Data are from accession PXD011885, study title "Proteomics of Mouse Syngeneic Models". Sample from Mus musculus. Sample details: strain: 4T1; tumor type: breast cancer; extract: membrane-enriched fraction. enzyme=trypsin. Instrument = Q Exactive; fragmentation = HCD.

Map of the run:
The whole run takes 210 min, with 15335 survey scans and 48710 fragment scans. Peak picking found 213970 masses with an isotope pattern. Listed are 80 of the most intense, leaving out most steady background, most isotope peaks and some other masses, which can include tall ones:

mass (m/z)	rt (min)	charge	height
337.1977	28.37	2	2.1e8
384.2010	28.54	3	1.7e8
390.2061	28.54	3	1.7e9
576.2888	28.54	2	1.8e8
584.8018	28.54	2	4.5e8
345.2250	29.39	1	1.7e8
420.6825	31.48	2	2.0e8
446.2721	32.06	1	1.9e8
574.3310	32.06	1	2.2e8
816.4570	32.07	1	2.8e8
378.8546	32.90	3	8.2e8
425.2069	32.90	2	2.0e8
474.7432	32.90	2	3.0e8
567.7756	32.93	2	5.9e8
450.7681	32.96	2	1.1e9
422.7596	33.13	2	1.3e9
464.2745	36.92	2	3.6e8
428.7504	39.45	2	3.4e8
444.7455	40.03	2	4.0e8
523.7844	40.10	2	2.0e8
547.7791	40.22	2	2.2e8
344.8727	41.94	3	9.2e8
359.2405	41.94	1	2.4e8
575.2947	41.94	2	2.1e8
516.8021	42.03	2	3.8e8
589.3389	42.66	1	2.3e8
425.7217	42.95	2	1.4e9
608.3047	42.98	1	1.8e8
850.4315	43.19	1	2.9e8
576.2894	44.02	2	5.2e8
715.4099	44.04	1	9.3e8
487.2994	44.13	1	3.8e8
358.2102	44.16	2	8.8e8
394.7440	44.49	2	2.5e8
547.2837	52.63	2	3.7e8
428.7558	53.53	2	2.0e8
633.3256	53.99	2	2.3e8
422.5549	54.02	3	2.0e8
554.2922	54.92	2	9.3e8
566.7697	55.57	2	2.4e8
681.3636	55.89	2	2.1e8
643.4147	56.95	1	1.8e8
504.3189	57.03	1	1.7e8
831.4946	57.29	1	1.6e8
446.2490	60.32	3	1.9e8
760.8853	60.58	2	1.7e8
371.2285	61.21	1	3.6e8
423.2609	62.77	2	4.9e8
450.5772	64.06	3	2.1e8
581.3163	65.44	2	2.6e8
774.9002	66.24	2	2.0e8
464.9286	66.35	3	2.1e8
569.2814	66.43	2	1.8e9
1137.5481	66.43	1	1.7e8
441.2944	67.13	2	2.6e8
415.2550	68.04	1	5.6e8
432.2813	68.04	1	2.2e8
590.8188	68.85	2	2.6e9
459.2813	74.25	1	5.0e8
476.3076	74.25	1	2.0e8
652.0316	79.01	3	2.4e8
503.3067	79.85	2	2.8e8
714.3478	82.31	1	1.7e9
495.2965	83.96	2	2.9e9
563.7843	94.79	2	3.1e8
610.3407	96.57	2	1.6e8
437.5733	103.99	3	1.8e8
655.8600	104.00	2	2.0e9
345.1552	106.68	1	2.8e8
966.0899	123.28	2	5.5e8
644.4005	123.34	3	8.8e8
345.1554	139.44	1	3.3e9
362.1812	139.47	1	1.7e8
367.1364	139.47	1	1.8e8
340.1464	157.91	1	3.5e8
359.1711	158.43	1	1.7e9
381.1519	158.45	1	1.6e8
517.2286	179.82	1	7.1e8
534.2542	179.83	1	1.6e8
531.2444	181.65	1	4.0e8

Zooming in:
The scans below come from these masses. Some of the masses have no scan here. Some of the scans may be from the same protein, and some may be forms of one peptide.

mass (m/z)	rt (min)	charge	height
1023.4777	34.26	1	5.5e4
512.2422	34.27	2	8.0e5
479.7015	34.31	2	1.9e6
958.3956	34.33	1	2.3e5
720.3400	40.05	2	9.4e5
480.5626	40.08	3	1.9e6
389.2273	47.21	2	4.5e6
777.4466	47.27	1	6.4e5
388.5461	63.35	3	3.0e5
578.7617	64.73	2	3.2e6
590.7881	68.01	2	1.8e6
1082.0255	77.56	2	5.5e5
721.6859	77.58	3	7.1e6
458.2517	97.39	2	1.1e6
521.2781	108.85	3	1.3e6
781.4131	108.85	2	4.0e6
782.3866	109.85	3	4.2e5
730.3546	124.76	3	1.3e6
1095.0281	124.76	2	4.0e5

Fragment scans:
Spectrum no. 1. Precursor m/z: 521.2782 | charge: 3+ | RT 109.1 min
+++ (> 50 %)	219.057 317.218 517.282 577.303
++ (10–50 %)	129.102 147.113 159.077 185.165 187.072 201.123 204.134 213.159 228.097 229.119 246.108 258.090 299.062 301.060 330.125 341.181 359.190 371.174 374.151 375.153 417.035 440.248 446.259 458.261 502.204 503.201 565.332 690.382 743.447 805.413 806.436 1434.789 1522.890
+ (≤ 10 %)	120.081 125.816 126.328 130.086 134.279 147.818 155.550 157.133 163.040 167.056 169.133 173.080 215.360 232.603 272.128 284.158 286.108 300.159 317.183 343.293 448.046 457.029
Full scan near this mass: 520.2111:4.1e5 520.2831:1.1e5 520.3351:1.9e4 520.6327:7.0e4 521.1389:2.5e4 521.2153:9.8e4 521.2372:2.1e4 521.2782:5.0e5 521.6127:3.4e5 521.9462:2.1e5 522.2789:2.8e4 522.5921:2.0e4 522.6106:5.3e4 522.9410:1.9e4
Candidates, best first:
#1 VLSSAIDADLMELGK, near certain
Ion assignments: 147.113 -> y1, 204.134 -> y2, 317.218 -> y3, 446.259 -> y4, 577.303 -> y5, 690.382 -> y6, 805.413 -> y7, 213.159 -> b2, 458.261 -> b5, 129.102 -> y1-H2O, 130.086 -> y1-NH3, 440.248 -> b5-H2O, 185.165 -> a2, 228.097 -> int SSA-H2O, 246.108 -> int SSA, 359.190 -> int LSSA

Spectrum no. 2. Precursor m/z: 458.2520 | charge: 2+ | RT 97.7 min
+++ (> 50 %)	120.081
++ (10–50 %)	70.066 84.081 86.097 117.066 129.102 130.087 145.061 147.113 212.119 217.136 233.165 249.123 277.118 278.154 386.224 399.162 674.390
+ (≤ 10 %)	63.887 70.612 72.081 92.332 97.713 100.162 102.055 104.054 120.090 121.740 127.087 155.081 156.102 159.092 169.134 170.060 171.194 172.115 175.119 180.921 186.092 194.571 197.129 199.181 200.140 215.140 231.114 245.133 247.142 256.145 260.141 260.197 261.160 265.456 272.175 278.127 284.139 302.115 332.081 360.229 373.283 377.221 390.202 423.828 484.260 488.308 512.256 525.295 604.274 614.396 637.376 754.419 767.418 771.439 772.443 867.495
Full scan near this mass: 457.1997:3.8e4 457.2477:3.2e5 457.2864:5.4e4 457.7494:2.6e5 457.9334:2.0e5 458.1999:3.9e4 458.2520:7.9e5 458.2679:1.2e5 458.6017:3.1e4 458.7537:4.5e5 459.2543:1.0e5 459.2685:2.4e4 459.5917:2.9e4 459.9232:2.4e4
Candidates, best first:
#1 SGPWDLLK, near certain
Ion assignments: 147.113 -> y1, 260.197 -> y2, 373.283 -> y3, 488.308 -> y4, 674.390 -> y5, 771.439 -> y6, 386.224 -> y6++, 145.061 -> b2, 129.102 -> y1-H2O, 130.087 -> y1-NH3, 754.419 -> y6-NH3, 377.221 -> y6-H2O++, 117.066 -> a2, 70.066 -> imm. P, 84.081 -> imm. K-NH3, 86.097 -> imm. L/I, 159.092 -> imm. W

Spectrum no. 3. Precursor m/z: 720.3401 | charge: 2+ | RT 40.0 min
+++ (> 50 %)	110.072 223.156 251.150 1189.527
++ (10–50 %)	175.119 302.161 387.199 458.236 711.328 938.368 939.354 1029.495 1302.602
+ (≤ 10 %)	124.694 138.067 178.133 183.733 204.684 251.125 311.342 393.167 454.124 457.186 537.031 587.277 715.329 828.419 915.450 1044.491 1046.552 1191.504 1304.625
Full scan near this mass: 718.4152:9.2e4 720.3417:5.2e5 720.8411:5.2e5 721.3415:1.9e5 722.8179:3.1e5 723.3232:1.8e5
Candidates, best first:
#1 HLC(+57.02)NSIQEAPDR, near certain
Ion assignments: 175.119 -> y1, 387.199 -> y3, 458.236 -> y4, 587.277 -> y5, 715.329 -> y6, 828.419 -> y7, 915.450 -> y8, 1029.495 -> y9, 1189.527 -> y10, 1302.602 -> y11, 251.150 -> b2, 393.167 -> b3-H2O, 223.156 -> a2, 711.328 -> parent-H2O++, 110.072 -> imm. H

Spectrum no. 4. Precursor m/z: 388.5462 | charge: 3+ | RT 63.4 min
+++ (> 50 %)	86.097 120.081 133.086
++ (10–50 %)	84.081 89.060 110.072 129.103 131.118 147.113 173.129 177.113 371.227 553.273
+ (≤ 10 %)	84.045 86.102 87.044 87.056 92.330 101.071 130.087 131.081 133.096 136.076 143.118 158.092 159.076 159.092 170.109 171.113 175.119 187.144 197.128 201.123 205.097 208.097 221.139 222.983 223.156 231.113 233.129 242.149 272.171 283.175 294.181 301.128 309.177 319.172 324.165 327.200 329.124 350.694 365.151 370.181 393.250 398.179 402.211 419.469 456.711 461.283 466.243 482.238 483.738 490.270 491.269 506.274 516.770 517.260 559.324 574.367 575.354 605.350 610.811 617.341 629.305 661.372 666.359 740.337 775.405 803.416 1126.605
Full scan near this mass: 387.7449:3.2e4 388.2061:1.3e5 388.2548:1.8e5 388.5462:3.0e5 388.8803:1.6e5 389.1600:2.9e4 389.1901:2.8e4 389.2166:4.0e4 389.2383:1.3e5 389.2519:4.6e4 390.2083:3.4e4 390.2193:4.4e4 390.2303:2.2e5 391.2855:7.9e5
Candidates, best first:
#1 LQFGTSHVFK, near certain
Ion assignments: 147.113 -> y1, 294.181 -> y2, 393.250 -> y3, 197.128 -> y3++, 617.341 -> y5, 309.177 -> y5++, 775.405 -> y7, 242.149 -> b2, 129.103 -> y1-H2O, 130.087 -> y1-NH3, 350.694 -> y6-H2O++, 516.770 -> y9-H2O++, 517.260 -> y9-NH3++, 324.165 -> int SHV, 84.045 -> imm. Q-NH3, 84.081 -> imm. K-NH3, 86.097 -> imm. L/I, 101.071 -> imm. Q, 110.072 -> imm. H, 120.081 -> imm. F

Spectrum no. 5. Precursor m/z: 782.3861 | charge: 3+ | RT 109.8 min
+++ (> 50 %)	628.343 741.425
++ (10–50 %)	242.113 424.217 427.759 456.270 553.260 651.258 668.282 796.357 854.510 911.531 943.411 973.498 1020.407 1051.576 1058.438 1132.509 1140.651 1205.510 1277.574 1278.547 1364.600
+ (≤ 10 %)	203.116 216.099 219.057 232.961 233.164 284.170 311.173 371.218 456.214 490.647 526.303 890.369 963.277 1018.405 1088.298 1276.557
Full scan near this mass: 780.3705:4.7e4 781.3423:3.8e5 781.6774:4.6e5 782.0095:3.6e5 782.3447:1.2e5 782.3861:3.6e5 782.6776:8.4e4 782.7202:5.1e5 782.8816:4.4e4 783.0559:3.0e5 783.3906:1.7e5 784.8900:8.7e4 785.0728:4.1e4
Candidates, best first:
#1 RATVAEILGASAFDFQDENYK, near certain
Ion assignments: 424.217 -> y3, 553.260 -> y4, 668.282 -> y5, 796.357 -> y6, 943.411 -> y7, 1058.438 -> y8, 1205.510 -> y9, 1276.557 -> y10, 628.343 -> b6, 741.425 -> b7, 371.218 -> b7++, 854.510 -> b8, 427.759 -> b8++, 911.531 -> b9, 456.270 -> b9++, 1140.651 -> b12, 651.258 -> y5-NH3, 1051.576 -> b11-H2O, 526.303 -> b11-H2O++, 216.099 -> int GAS

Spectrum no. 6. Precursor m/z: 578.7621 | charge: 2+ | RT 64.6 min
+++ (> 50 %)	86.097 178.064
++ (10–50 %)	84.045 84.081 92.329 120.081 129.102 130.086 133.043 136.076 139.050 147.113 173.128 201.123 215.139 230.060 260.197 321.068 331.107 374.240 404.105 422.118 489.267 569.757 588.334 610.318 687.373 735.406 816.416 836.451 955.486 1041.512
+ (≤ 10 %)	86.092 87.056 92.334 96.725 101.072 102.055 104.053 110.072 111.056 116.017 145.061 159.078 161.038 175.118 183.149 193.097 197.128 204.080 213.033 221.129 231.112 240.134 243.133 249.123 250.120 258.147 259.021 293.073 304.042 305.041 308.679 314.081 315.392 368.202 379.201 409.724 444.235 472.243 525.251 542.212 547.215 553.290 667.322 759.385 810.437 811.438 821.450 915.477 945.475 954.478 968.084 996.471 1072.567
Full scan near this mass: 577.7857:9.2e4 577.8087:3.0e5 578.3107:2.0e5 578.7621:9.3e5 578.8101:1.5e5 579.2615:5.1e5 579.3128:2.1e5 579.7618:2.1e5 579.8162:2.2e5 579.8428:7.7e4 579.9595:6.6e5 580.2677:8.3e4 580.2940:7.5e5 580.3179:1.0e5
Candidates, best first:
#1 C(+57.02)C(+57.02)TFVDNLK, near certain
Ion assignments: 147.113 -> y1, 260.197 -> y2, 374.240 -> y3, 489.267 -> y4, 588.334 -> y5, 735.406 -> y6, 368.202 -> y6++, 836.451 -> y7, 996.471 -> y8, 321.068 -> b2, 422.118 -> b3, 129.102 -> y1-H2O, 130.086 -> y1-NH3, 472.243 -> y4-NH3, 409.724 -> y7-H2O++, 404.105 -> b3-H2O, 133.043 -> a1, 293.073 -> a2, 569.757 -> parent-H2O++, 221.129 -> int TF-CO, 231.112 -> int TF-H2O, 249.123 -> int TF, 84.081 -> imm. K-NH3, 86.097 -> imm. L/I, 87.056 -> imm. N, 120.081 -> imm. F

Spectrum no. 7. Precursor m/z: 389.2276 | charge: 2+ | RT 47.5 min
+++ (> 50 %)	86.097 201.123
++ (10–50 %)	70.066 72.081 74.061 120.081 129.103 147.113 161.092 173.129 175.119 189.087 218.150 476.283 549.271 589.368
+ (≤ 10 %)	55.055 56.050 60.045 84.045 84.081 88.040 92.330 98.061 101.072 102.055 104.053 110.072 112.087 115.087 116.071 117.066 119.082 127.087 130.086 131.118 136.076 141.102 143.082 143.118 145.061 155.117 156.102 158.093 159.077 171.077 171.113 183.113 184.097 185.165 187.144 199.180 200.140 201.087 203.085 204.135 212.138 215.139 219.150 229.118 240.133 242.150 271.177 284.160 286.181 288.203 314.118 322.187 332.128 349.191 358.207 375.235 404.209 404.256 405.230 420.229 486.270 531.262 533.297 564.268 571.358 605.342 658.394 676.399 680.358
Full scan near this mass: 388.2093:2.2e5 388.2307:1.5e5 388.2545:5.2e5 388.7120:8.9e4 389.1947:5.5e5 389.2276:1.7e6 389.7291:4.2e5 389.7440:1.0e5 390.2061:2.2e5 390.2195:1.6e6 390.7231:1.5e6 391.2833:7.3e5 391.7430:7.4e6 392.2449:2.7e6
Candidates, best first:
#1 TSLTSLR, near certain
Ion assignments: 175.119 -> y1, 288.203 -> y2, 375.235 -> y3, 476.283 -> y4, 589.368 -> y5, 676.399 -> y6, 189.087 -> b2, 158.093 -> y1-NH3, 271.177 -> y2-NH3, 358.207 -> y3-NH3, 571.358 -> y5-H2O, 286.181 -> y5-H2O++, 658.394 -> y6-H2O, 171.077 -> b2-H2O, 284.160 -> b3-H2O, 74.061 -> a1, 161.092 -> a2, 173.129 -> int SL-CO, 183.113 -> int SL-H2O, 187.144 -> int LT-CO, 201.123 -> int SL, 215.139 -> int LT, 60.045 -> imm. S, 86.097 -> imm. L/I, 112.087 -> imm. R-NH3

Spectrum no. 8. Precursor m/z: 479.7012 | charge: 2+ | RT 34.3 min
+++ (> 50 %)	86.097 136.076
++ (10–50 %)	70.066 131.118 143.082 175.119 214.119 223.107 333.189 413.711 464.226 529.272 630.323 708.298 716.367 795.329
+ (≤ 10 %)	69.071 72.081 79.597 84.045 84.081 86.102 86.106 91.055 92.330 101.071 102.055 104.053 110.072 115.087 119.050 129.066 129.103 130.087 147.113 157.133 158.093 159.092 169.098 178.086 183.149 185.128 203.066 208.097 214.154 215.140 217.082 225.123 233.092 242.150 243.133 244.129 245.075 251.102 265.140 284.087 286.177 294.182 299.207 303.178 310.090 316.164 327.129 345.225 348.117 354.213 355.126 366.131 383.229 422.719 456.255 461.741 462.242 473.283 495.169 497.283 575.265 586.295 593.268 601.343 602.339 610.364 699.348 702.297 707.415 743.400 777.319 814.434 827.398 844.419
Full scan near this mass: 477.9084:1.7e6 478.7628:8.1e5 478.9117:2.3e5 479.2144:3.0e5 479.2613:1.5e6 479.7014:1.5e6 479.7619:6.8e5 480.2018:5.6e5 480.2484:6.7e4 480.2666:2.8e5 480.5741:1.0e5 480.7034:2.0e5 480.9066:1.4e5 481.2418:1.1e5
Candidates, best first:
#1 YSDEMGTR, near certain
Ion assignments: 175.119 -> y1, 333.189 -> y3, 464.226 -> y4, 593.268 -> y5, 708.298 -> y6, 795.329 -> y7, 251.102 -> b2, 366.131 -> b3, 495.169 -> b4, 158.093 -> y1-NH3, 316.164 -> y3-NH3, 575.265 -> y5-H2O, 777.319 -> y7-H2O, 233.092 -> b2-H2O, 348.117 -> b3-H2O, 223.107 -> a2, 84.045 -> imm. E-H2O, 102.055 -> imm. E, 104.053 -> imm. M, 136.076 -> imm. Y

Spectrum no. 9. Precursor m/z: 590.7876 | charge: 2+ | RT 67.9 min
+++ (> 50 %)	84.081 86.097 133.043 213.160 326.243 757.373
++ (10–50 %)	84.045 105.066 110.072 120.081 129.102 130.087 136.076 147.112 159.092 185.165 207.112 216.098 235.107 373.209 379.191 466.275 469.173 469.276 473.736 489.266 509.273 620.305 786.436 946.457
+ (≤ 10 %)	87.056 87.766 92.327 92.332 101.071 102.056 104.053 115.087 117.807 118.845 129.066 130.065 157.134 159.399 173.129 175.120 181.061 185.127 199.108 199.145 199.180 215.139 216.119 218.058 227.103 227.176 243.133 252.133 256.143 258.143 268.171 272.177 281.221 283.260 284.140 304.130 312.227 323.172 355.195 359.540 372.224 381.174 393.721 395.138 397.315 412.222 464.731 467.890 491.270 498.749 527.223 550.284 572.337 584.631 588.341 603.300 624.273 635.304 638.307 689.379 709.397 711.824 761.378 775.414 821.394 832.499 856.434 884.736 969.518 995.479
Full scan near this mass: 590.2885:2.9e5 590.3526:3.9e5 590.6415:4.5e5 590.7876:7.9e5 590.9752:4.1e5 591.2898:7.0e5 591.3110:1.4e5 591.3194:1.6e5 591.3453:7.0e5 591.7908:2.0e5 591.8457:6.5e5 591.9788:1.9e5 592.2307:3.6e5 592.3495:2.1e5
Candidates, best first:
#1 SFC(+57.02)PTVNLDK, near certain
Ion assignments: 147.112 -> y1, 489.266 -> y4, 588.341 -> y5, 689.379 -> y6, 786.436 -> y7, 393.721 -> y7++, 946.457 -> y8, 473.736 -> y8++, 235.107 -> b2, 395.138 -> b3, 129.102 -> y1-H2O, 130.087 -> y1-NH3, 464.731 -> y8-H2O++, 207.112 -> a2, 84.081 -> imm. K-NH3, 86.097 -> imm. L/I, 87.056 -> imm. N, 120.081 -> imm. F, 133.043 -> imm. C(cam)

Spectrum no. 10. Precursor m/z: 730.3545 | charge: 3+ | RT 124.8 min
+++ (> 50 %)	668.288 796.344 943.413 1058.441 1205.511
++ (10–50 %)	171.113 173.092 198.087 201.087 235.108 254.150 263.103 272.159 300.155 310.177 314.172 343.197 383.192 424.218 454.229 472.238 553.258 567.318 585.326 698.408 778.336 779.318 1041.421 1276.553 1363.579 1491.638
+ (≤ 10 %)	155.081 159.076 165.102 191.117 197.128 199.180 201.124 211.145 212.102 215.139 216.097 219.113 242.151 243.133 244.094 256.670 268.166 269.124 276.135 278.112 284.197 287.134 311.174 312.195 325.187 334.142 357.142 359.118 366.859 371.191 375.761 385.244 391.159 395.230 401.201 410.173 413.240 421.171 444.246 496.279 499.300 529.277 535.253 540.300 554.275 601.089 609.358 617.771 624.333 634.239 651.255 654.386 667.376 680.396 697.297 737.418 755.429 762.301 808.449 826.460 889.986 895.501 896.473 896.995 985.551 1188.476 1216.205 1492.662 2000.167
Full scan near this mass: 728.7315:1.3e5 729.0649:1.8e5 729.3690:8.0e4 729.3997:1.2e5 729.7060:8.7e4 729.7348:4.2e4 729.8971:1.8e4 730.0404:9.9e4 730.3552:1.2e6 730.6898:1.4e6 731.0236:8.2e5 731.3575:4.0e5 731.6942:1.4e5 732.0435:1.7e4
Compared with scan 5, the neutral mass is about 156.09 Da lighter. The peaks in common include that scan's y3, y4, y5, y6, y7, y8, y9 and y10. Moved by the same mass: that scan's b6 to 472.238 (b5 here), b7 to 585.326 (b6 here), b8 to 698.408 (b7 here), b9 to 755.429 (b8 here).
Candidates, best first:
#1 ATVAEILGASAFDFQDENYK, near certain
Ion assignments: 310.177 -> y2, 424.218 -> y3, 553.258 -> y4, 668.288 -> y5, 796.344 -> y6, 943.413 -> y7, 1058.441 -> y8, 1205.511 -> y9, 1276.553 -> y10, 1363.579 -> y11, 1491.638 -> y13, 173.092 -> b2, 272.159 -> b3, 343.197 -> b4, 472.238 -> b5, 585.326 -> b6, 698.408 -> b7, 755.429 -> b8, 826.460 -> b9, 535.253 -> y4-H2O, 651.255 -> y5-NH3, 778.336 -> y6-H2O, 779.318 -> y6-NH3, 1041.421 -> y8-NH3, 1188.476 -> y9-NH3, 155.081 -> b2-H2O, 254.150 -> b3-H2O, 325.187 -> b4-H2O, 454.229 -> b5-H2O, 567.318 -> b6-H2O, 680.396 -> b7-H2O, 737.418 -> b8-H2O, 808.449 -> b9-H2O, 444.246 -> a5, 159.076 -> int AS, 171.113 -> int VA, 191.117 -> int AF-CO, 198.087 -> int GAS-H2O, 201.087 -> int AE, 201.124 -> int TV, 215.139 -> int EI-CO, 216.097 -> int GAS, 219.113 -> int AF, 235.108 -> int FD-CO, 242.151 -> int LGA, 243.133 -> int EI, 244.094 -> int QD, 263.103 -> int FD, 276.135 -> int FQ, 278.112 -> int NY, 284.197 -> int ILG, 287.134 -> int GASA, 300.155 -> int VAE, 314.172 -> int AEI, 334.142 -> int AFD, 359.118 -> int DEN, 391.159 -> int DFQ, 401.201 -> int TVAE, 410.173 -> int FDF, 413.240 -> int VAEI, 421.171 -> int SAFD

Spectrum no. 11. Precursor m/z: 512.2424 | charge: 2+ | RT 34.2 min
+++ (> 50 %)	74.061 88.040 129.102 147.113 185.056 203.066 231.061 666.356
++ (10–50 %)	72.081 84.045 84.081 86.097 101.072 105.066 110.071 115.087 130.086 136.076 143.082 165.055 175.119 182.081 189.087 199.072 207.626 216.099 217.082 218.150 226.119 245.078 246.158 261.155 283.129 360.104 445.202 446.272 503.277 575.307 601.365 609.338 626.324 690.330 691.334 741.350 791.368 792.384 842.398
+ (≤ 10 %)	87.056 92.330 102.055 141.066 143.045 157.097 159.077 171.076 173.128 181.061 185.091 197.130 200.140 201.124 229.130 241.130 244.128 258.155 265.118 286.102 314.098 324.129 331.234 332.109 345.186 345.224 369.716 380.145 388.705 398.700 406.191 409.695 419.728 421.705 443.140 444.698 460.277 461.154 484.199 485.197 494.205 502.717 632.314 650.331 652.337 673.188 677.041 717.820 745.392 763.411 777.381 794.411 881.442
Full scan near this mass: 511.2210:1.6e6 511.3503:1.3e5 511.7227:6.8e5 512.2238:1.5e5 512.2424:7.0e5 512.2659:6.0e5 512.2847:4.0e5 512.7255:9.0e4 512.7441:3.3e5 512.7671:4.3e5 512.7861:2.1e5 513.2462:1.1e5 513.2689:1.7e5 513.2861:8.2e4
Candidates, best first:
#1 TRSPPSDTY, near certain
Ion assignments: 182.081 -> y1, 283.129 -> y2, 258.155 -> b2, 345.186 -> b3, 626.324 -> b6, 741.350 -> b7, 842.398 -> b8, 421.705 -> b8++, 265.118 -> y2-H2O, 380.145 -> y3-H2O, 241.130 -> b2-NH3, 74.061 -> a1, 88.040 -> imm. D, 136.076 -> imm. Y
Another precursor seems to contribute: AASQGYTVAR (2+), giving 143.082 -> b2, 175.119 -> y1, 246.158 -> y2, 345.224 -> y3, 446.272 -> y4, 609.338 -> y5, 666.356 -> y6, 794.411 -> y7, 881.442 -> y8

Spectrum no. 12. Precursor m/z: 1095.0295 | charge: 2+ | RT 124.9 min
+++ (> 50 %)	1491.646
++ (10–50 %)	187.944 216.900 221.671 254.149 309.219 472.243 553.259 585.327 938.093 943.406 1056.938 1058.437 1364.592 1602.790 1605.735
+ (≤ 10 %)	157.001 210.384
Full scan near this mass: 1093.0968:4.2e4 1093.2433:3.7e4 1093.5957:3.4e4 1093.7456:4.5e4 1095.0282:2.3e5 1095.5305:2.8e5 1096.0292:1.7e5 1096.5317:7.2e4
Same neutral mass as scan 10, at another charge and at about the same time. The peaks in common include scan 10's b5, b6, y4, y7, y8 and y13.
Candidates, best first:
#1 ATVAEILGASAFDFQDENYK, very likely
Ion assignments: 553.259 -> y4, 943.406 -> y7, 1058.437 -> y8, 1491.646 -> y13, 472.243 -> b5, 585.327 -> b6, 254.149 -> b3-H2O

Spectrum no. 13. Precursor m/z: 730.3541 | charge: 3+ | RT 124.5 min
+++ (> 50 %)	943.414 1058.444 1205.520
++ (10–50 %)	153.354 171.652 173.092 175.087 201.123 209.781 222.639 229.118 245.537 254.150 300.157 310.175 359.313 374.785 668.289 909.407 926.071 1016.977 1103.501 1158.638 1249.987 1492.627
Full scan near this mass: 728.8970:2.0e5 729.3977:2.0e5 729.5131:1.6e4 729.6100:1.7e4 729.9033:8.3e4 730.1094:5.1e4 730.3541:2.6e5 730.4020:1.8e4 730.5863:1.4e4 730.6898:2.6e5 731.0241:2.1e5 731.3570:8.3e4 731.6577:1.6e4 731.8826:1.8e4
The same precursor as scan 10 and at about the same time. Recurring here: scan 10's b2, y2, y5, y7, y8 and y9.
Candidates, best first:
#1 ATVAEILGASAFDFQDENYK, very likely
Ion assignments: 310.175 -> y2, 668.289 -> y5, 943.414 -> y7, 1058.444 -> y8, 1205.520 -> y9, 173.092 -> b2, 254.150 -> b3-H2O, 201.123 -> int TV, 300.157 -> int VAE

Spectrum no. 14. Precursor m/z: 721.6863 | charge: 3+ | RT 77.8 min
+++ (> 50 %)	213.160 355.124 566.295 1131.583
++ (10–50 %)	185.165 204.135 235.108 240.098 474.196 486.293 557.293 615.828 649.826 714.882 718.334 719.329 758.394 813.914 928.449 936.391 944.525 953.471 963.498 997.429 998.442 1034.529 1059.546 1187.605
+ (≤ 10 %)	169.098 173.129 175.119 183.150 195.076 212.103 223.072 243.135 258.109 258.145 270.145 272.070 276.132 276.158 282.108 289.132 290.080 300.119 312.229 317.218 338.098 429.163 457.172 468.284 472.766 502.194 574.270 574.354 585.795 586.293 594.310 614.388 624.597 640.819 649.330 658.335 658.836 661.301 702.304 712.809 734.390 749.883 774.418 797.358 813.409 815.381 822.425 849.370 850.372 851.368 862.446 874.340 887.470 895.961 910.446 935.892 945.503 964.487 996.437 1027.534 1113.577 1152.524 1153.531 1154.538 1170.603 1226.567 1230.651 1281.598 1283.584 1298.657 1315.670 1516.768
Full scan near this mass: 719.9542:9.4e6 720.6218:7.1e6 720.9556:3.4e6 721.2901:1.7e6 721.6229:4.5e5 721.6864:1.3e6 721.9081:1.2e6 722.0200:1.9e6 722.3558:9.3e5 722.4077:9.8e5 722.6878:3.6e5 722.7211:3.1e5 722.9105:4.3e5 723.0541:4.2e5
Candidates, best first:
#1 EQDFQSLQQDGLC(+57.02)KPLEK, near certain
Ion assignments: 276.158 -> y2, 486.293 -> y4, 614.388 -> y5, 774.418 -> y6, 944.525 -> y8, 472.766 -> y8++, 1059.546 -> y9, 1187.605 -> y10, 594.310 -> y10++, 1315.670 -> y11, 658.335 -> y11++, 714.882 -> y12++, 758.394 -> y13++, 822.425 -> y14++, 895.961 -> y15++, 953.471 -> y16++, 258.109 -> b2, 258.145 -> y2-H2O, 468.284 -> y4-H2O, 585.795 -> y10-NH3++, 649.330 -> y11-H2O++, 649.826 -> y11-NH3++, 749.883 -> y13-NH3++, 813.914 -> y14-NH3++, 240.098 -> b2-H2O, 355.124 -> b3-H2O, 502.194 -> b4-H2O, 586.293 -> y10-NH3++ isotope, 658.836 -> y11++ isotope
Another precursor seems to contribute: LVVPATQC(+57.02)GSLIGK (2+), giving 204.135 -> y2, 213.160 -> b2, 312.229 -> b3, 317.218 -> y3, 574.354 -> y6, 734.390 -> y7, 862.446 -> y8, 963.498 -> y9, 1034.529 -> y10, 1131.583 -> y11, 1230.651 -> y12

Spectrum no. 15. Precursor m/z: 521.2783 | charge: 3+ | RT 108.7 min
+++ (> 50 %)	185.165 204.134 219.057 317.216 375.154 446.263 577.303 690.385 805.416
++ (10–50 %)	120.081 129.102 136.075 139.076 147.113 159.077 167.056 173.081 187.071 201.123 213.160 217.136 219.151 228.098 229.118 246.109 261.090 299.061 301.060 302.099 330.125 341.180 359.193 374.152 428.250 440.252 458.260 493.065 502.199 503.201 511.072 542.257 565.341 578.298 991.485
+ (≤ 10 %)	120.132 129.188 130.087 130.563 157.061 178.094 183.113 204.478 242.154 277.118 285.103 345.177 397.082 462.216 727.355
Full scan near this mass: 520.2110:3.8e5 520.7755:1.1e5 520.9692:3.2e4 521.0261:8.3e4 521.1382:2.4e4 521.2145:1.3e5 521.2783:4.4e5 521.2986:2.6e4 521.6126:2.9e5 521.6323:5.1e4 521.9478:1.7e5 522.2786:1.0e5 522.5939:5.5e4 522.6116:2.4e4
Same precursor as scan 1 and at about the same time. The peaks in common include scan 1's b5, y1, y2, y3, y4, y5, y6 and y7.
Candidates, best first:
#1 VLSSAIDADLMELGK, near certain
Ion assignments: 147.113 -> y1, 204.134 -> y2, 317.216 -> y3, 446.263 -> y4, 577.303 -> y5, 690.385 -> y6, 805.416 -> y7, 991.485 -> y9, 213.160 -> b2, 458.260 -> b5, 129.102 -> y1-H2O, 130.087 -> y1-NH3, 428.250 -> y4-H2O, 440.252 -> b5-H2O, 185.165 -> a2, 159.077 -> int SA, 183.113 -> int LS-H2O, 187.071 -> int DA, 201.123 -> int LS, 228.098 -> int SSA-H2O, 229.118 -> int ID, 246.109 -> int SSA, 261.090 -> int ME, 302.099 -> int DAD, 359.193 -> int LSSA

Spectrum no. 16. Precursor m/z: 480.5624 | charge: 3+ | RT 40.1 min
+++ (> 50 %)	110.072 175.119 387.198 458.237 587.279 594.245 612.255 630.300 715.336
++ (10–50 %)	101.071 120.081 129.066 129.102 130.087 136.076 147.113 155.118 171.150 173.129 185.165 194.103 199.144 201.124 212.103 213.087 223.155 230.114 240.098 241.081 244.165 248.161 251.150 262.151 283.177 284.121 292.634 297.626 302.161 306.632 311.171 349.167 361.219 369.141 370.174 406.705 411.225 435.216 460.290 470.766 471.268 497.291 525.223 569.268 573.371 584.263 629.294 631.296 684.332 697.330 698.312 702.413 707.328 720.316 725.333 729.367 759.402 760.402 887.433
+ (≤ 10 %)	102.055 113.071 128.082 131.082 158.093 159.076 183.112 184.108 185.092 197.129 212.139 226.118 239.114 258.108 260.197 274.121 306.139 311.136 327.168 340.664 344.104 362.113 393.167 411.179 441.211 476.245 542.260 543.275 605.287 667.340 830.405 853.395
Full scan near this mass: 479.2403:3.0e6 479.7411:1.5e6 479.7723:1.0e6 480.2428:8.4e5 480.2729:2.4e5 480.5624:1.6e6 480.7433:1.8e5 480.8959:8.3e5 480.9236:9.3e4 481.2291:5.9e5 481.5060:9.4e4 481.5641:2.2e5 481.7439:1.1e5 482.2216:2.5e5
Same neutral mass as scan 3, in a different charge state and at about the same time. Shared peaks include that scan's b2, y1, y3, y4, y5 and y6.
Candidates, best first:
#1 HLC(+57.02)NSIQEAPDR, near certain
Ion assignments: 175.119 -> y1, 387.198 -> y3, 194.103 -> y3++, 458.237 -> y4, 587.279 -> y5, 715.336 -> y6, 251.150 -> b2, 411.179 -> b3, 525.223 -> b4, 612.255 -> b5, 306.632 -> b5++, 725.333 -> b6, 853.395 -> b7, 158.093 -> y1-NH3, 370.174 -> y3-NH3, 441.211 -> y4-NH3, 569.268 -> y5-H2O, 697.330 -> y6-H2O, 698.312 -> y6-NH3, 349.167 -> y6-H2O++, 393.167 -> b3-H2O, 594.245 -> b5-H2O, 297.626 -> b5-H2O++, 707.328 -> b6-H2O, 223.155 -> a2, 584.263 -> a5, 173.129 -> int SI-CO, 183.112 -> int SI-H2O, 185.092 -> int PD-CO, 201.124 -> int SI, 213.087 -> int PD, 230.114 -> int QE-CO, 240.098 -> int QE-H2O, 258.108 -> int QE, 274.121 -> int LC(+57.02), 344.104 -> int C(+57.02)NS-H2O, 362.113 -> int C(+57.02)NS, 101.071 -> imm. Q, 102.055 -> imm. E, 110.072 -> imm. H

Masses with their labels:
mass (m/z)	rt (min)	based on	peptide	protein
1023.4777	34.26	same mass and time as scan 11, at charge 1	TRSPPSDTY	D17H6S56E-5
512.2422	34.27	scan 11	TRSPPSDTY	D17H6S56E-5
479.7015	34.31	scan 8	YSDEMGTR	D17H6S56E-5
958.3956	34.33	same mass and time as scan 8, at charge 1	YSDEMGTR	D17H6S56E-5
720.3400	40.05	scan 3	HLC(+57.02)NSIQEAPDR	D17H6S56E-5
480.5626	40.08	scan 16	HLC(+57.02)NSIQEAPDR	D17H6S56E-5
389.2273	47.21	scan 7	TSLTSLR	D17H6S56E-5
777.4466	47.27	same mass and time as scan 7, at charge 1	TSLTSLR	D17H6S56E-5
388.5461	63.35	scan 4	LQFGTSHVFK	Afdn
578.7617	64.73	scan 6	C(+57.02)C(+57.02)TFVDNLK	D17H6S56E-5
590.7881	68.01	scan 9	SFC(+57.02)PTVNLDK	Rpl27a
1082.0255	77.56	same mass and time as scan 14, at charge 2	EQDFQSLQQDGLC(+57.02)KPLEK	D17H6S56E-5
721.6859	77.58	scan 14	EQDFQSLQQDGLC(+57.02)KPLEK	D17H6S56E-5
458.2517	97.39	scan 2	SGPWDLLK	D17H6S56E-5
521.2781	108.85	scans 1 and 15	VLSSAIDADLMELGK	D17H6S56E-5
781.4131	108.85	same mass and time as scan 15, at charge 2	VLSSAIDADLMELGK	D17H6S56E-5
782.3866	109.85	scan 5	RATVAEILGASAFDFQDENYK	D17H6S56E-5
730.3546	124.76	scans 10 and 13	ATVAEILGASAFDFQDENYK	D17H6S56E-5
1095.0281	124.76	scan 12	ATVAEILGASAFDFQDENYK	D17H6S56E-5

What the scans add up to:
- Scans 1, 2, 3, 5, 6, 7, 8, 10, 11, 12, 13, 14, 15 and 16: 10 peptides of DNA segment, Chr 17, human D6S56E 5 (D17H6S56E-5, A0ABJ3HKP8). These scans cover residues 309-316, 393-404, 450-457, 468-503, 510-516, 525-542, 544-552 and 613-621 of its 621 residues.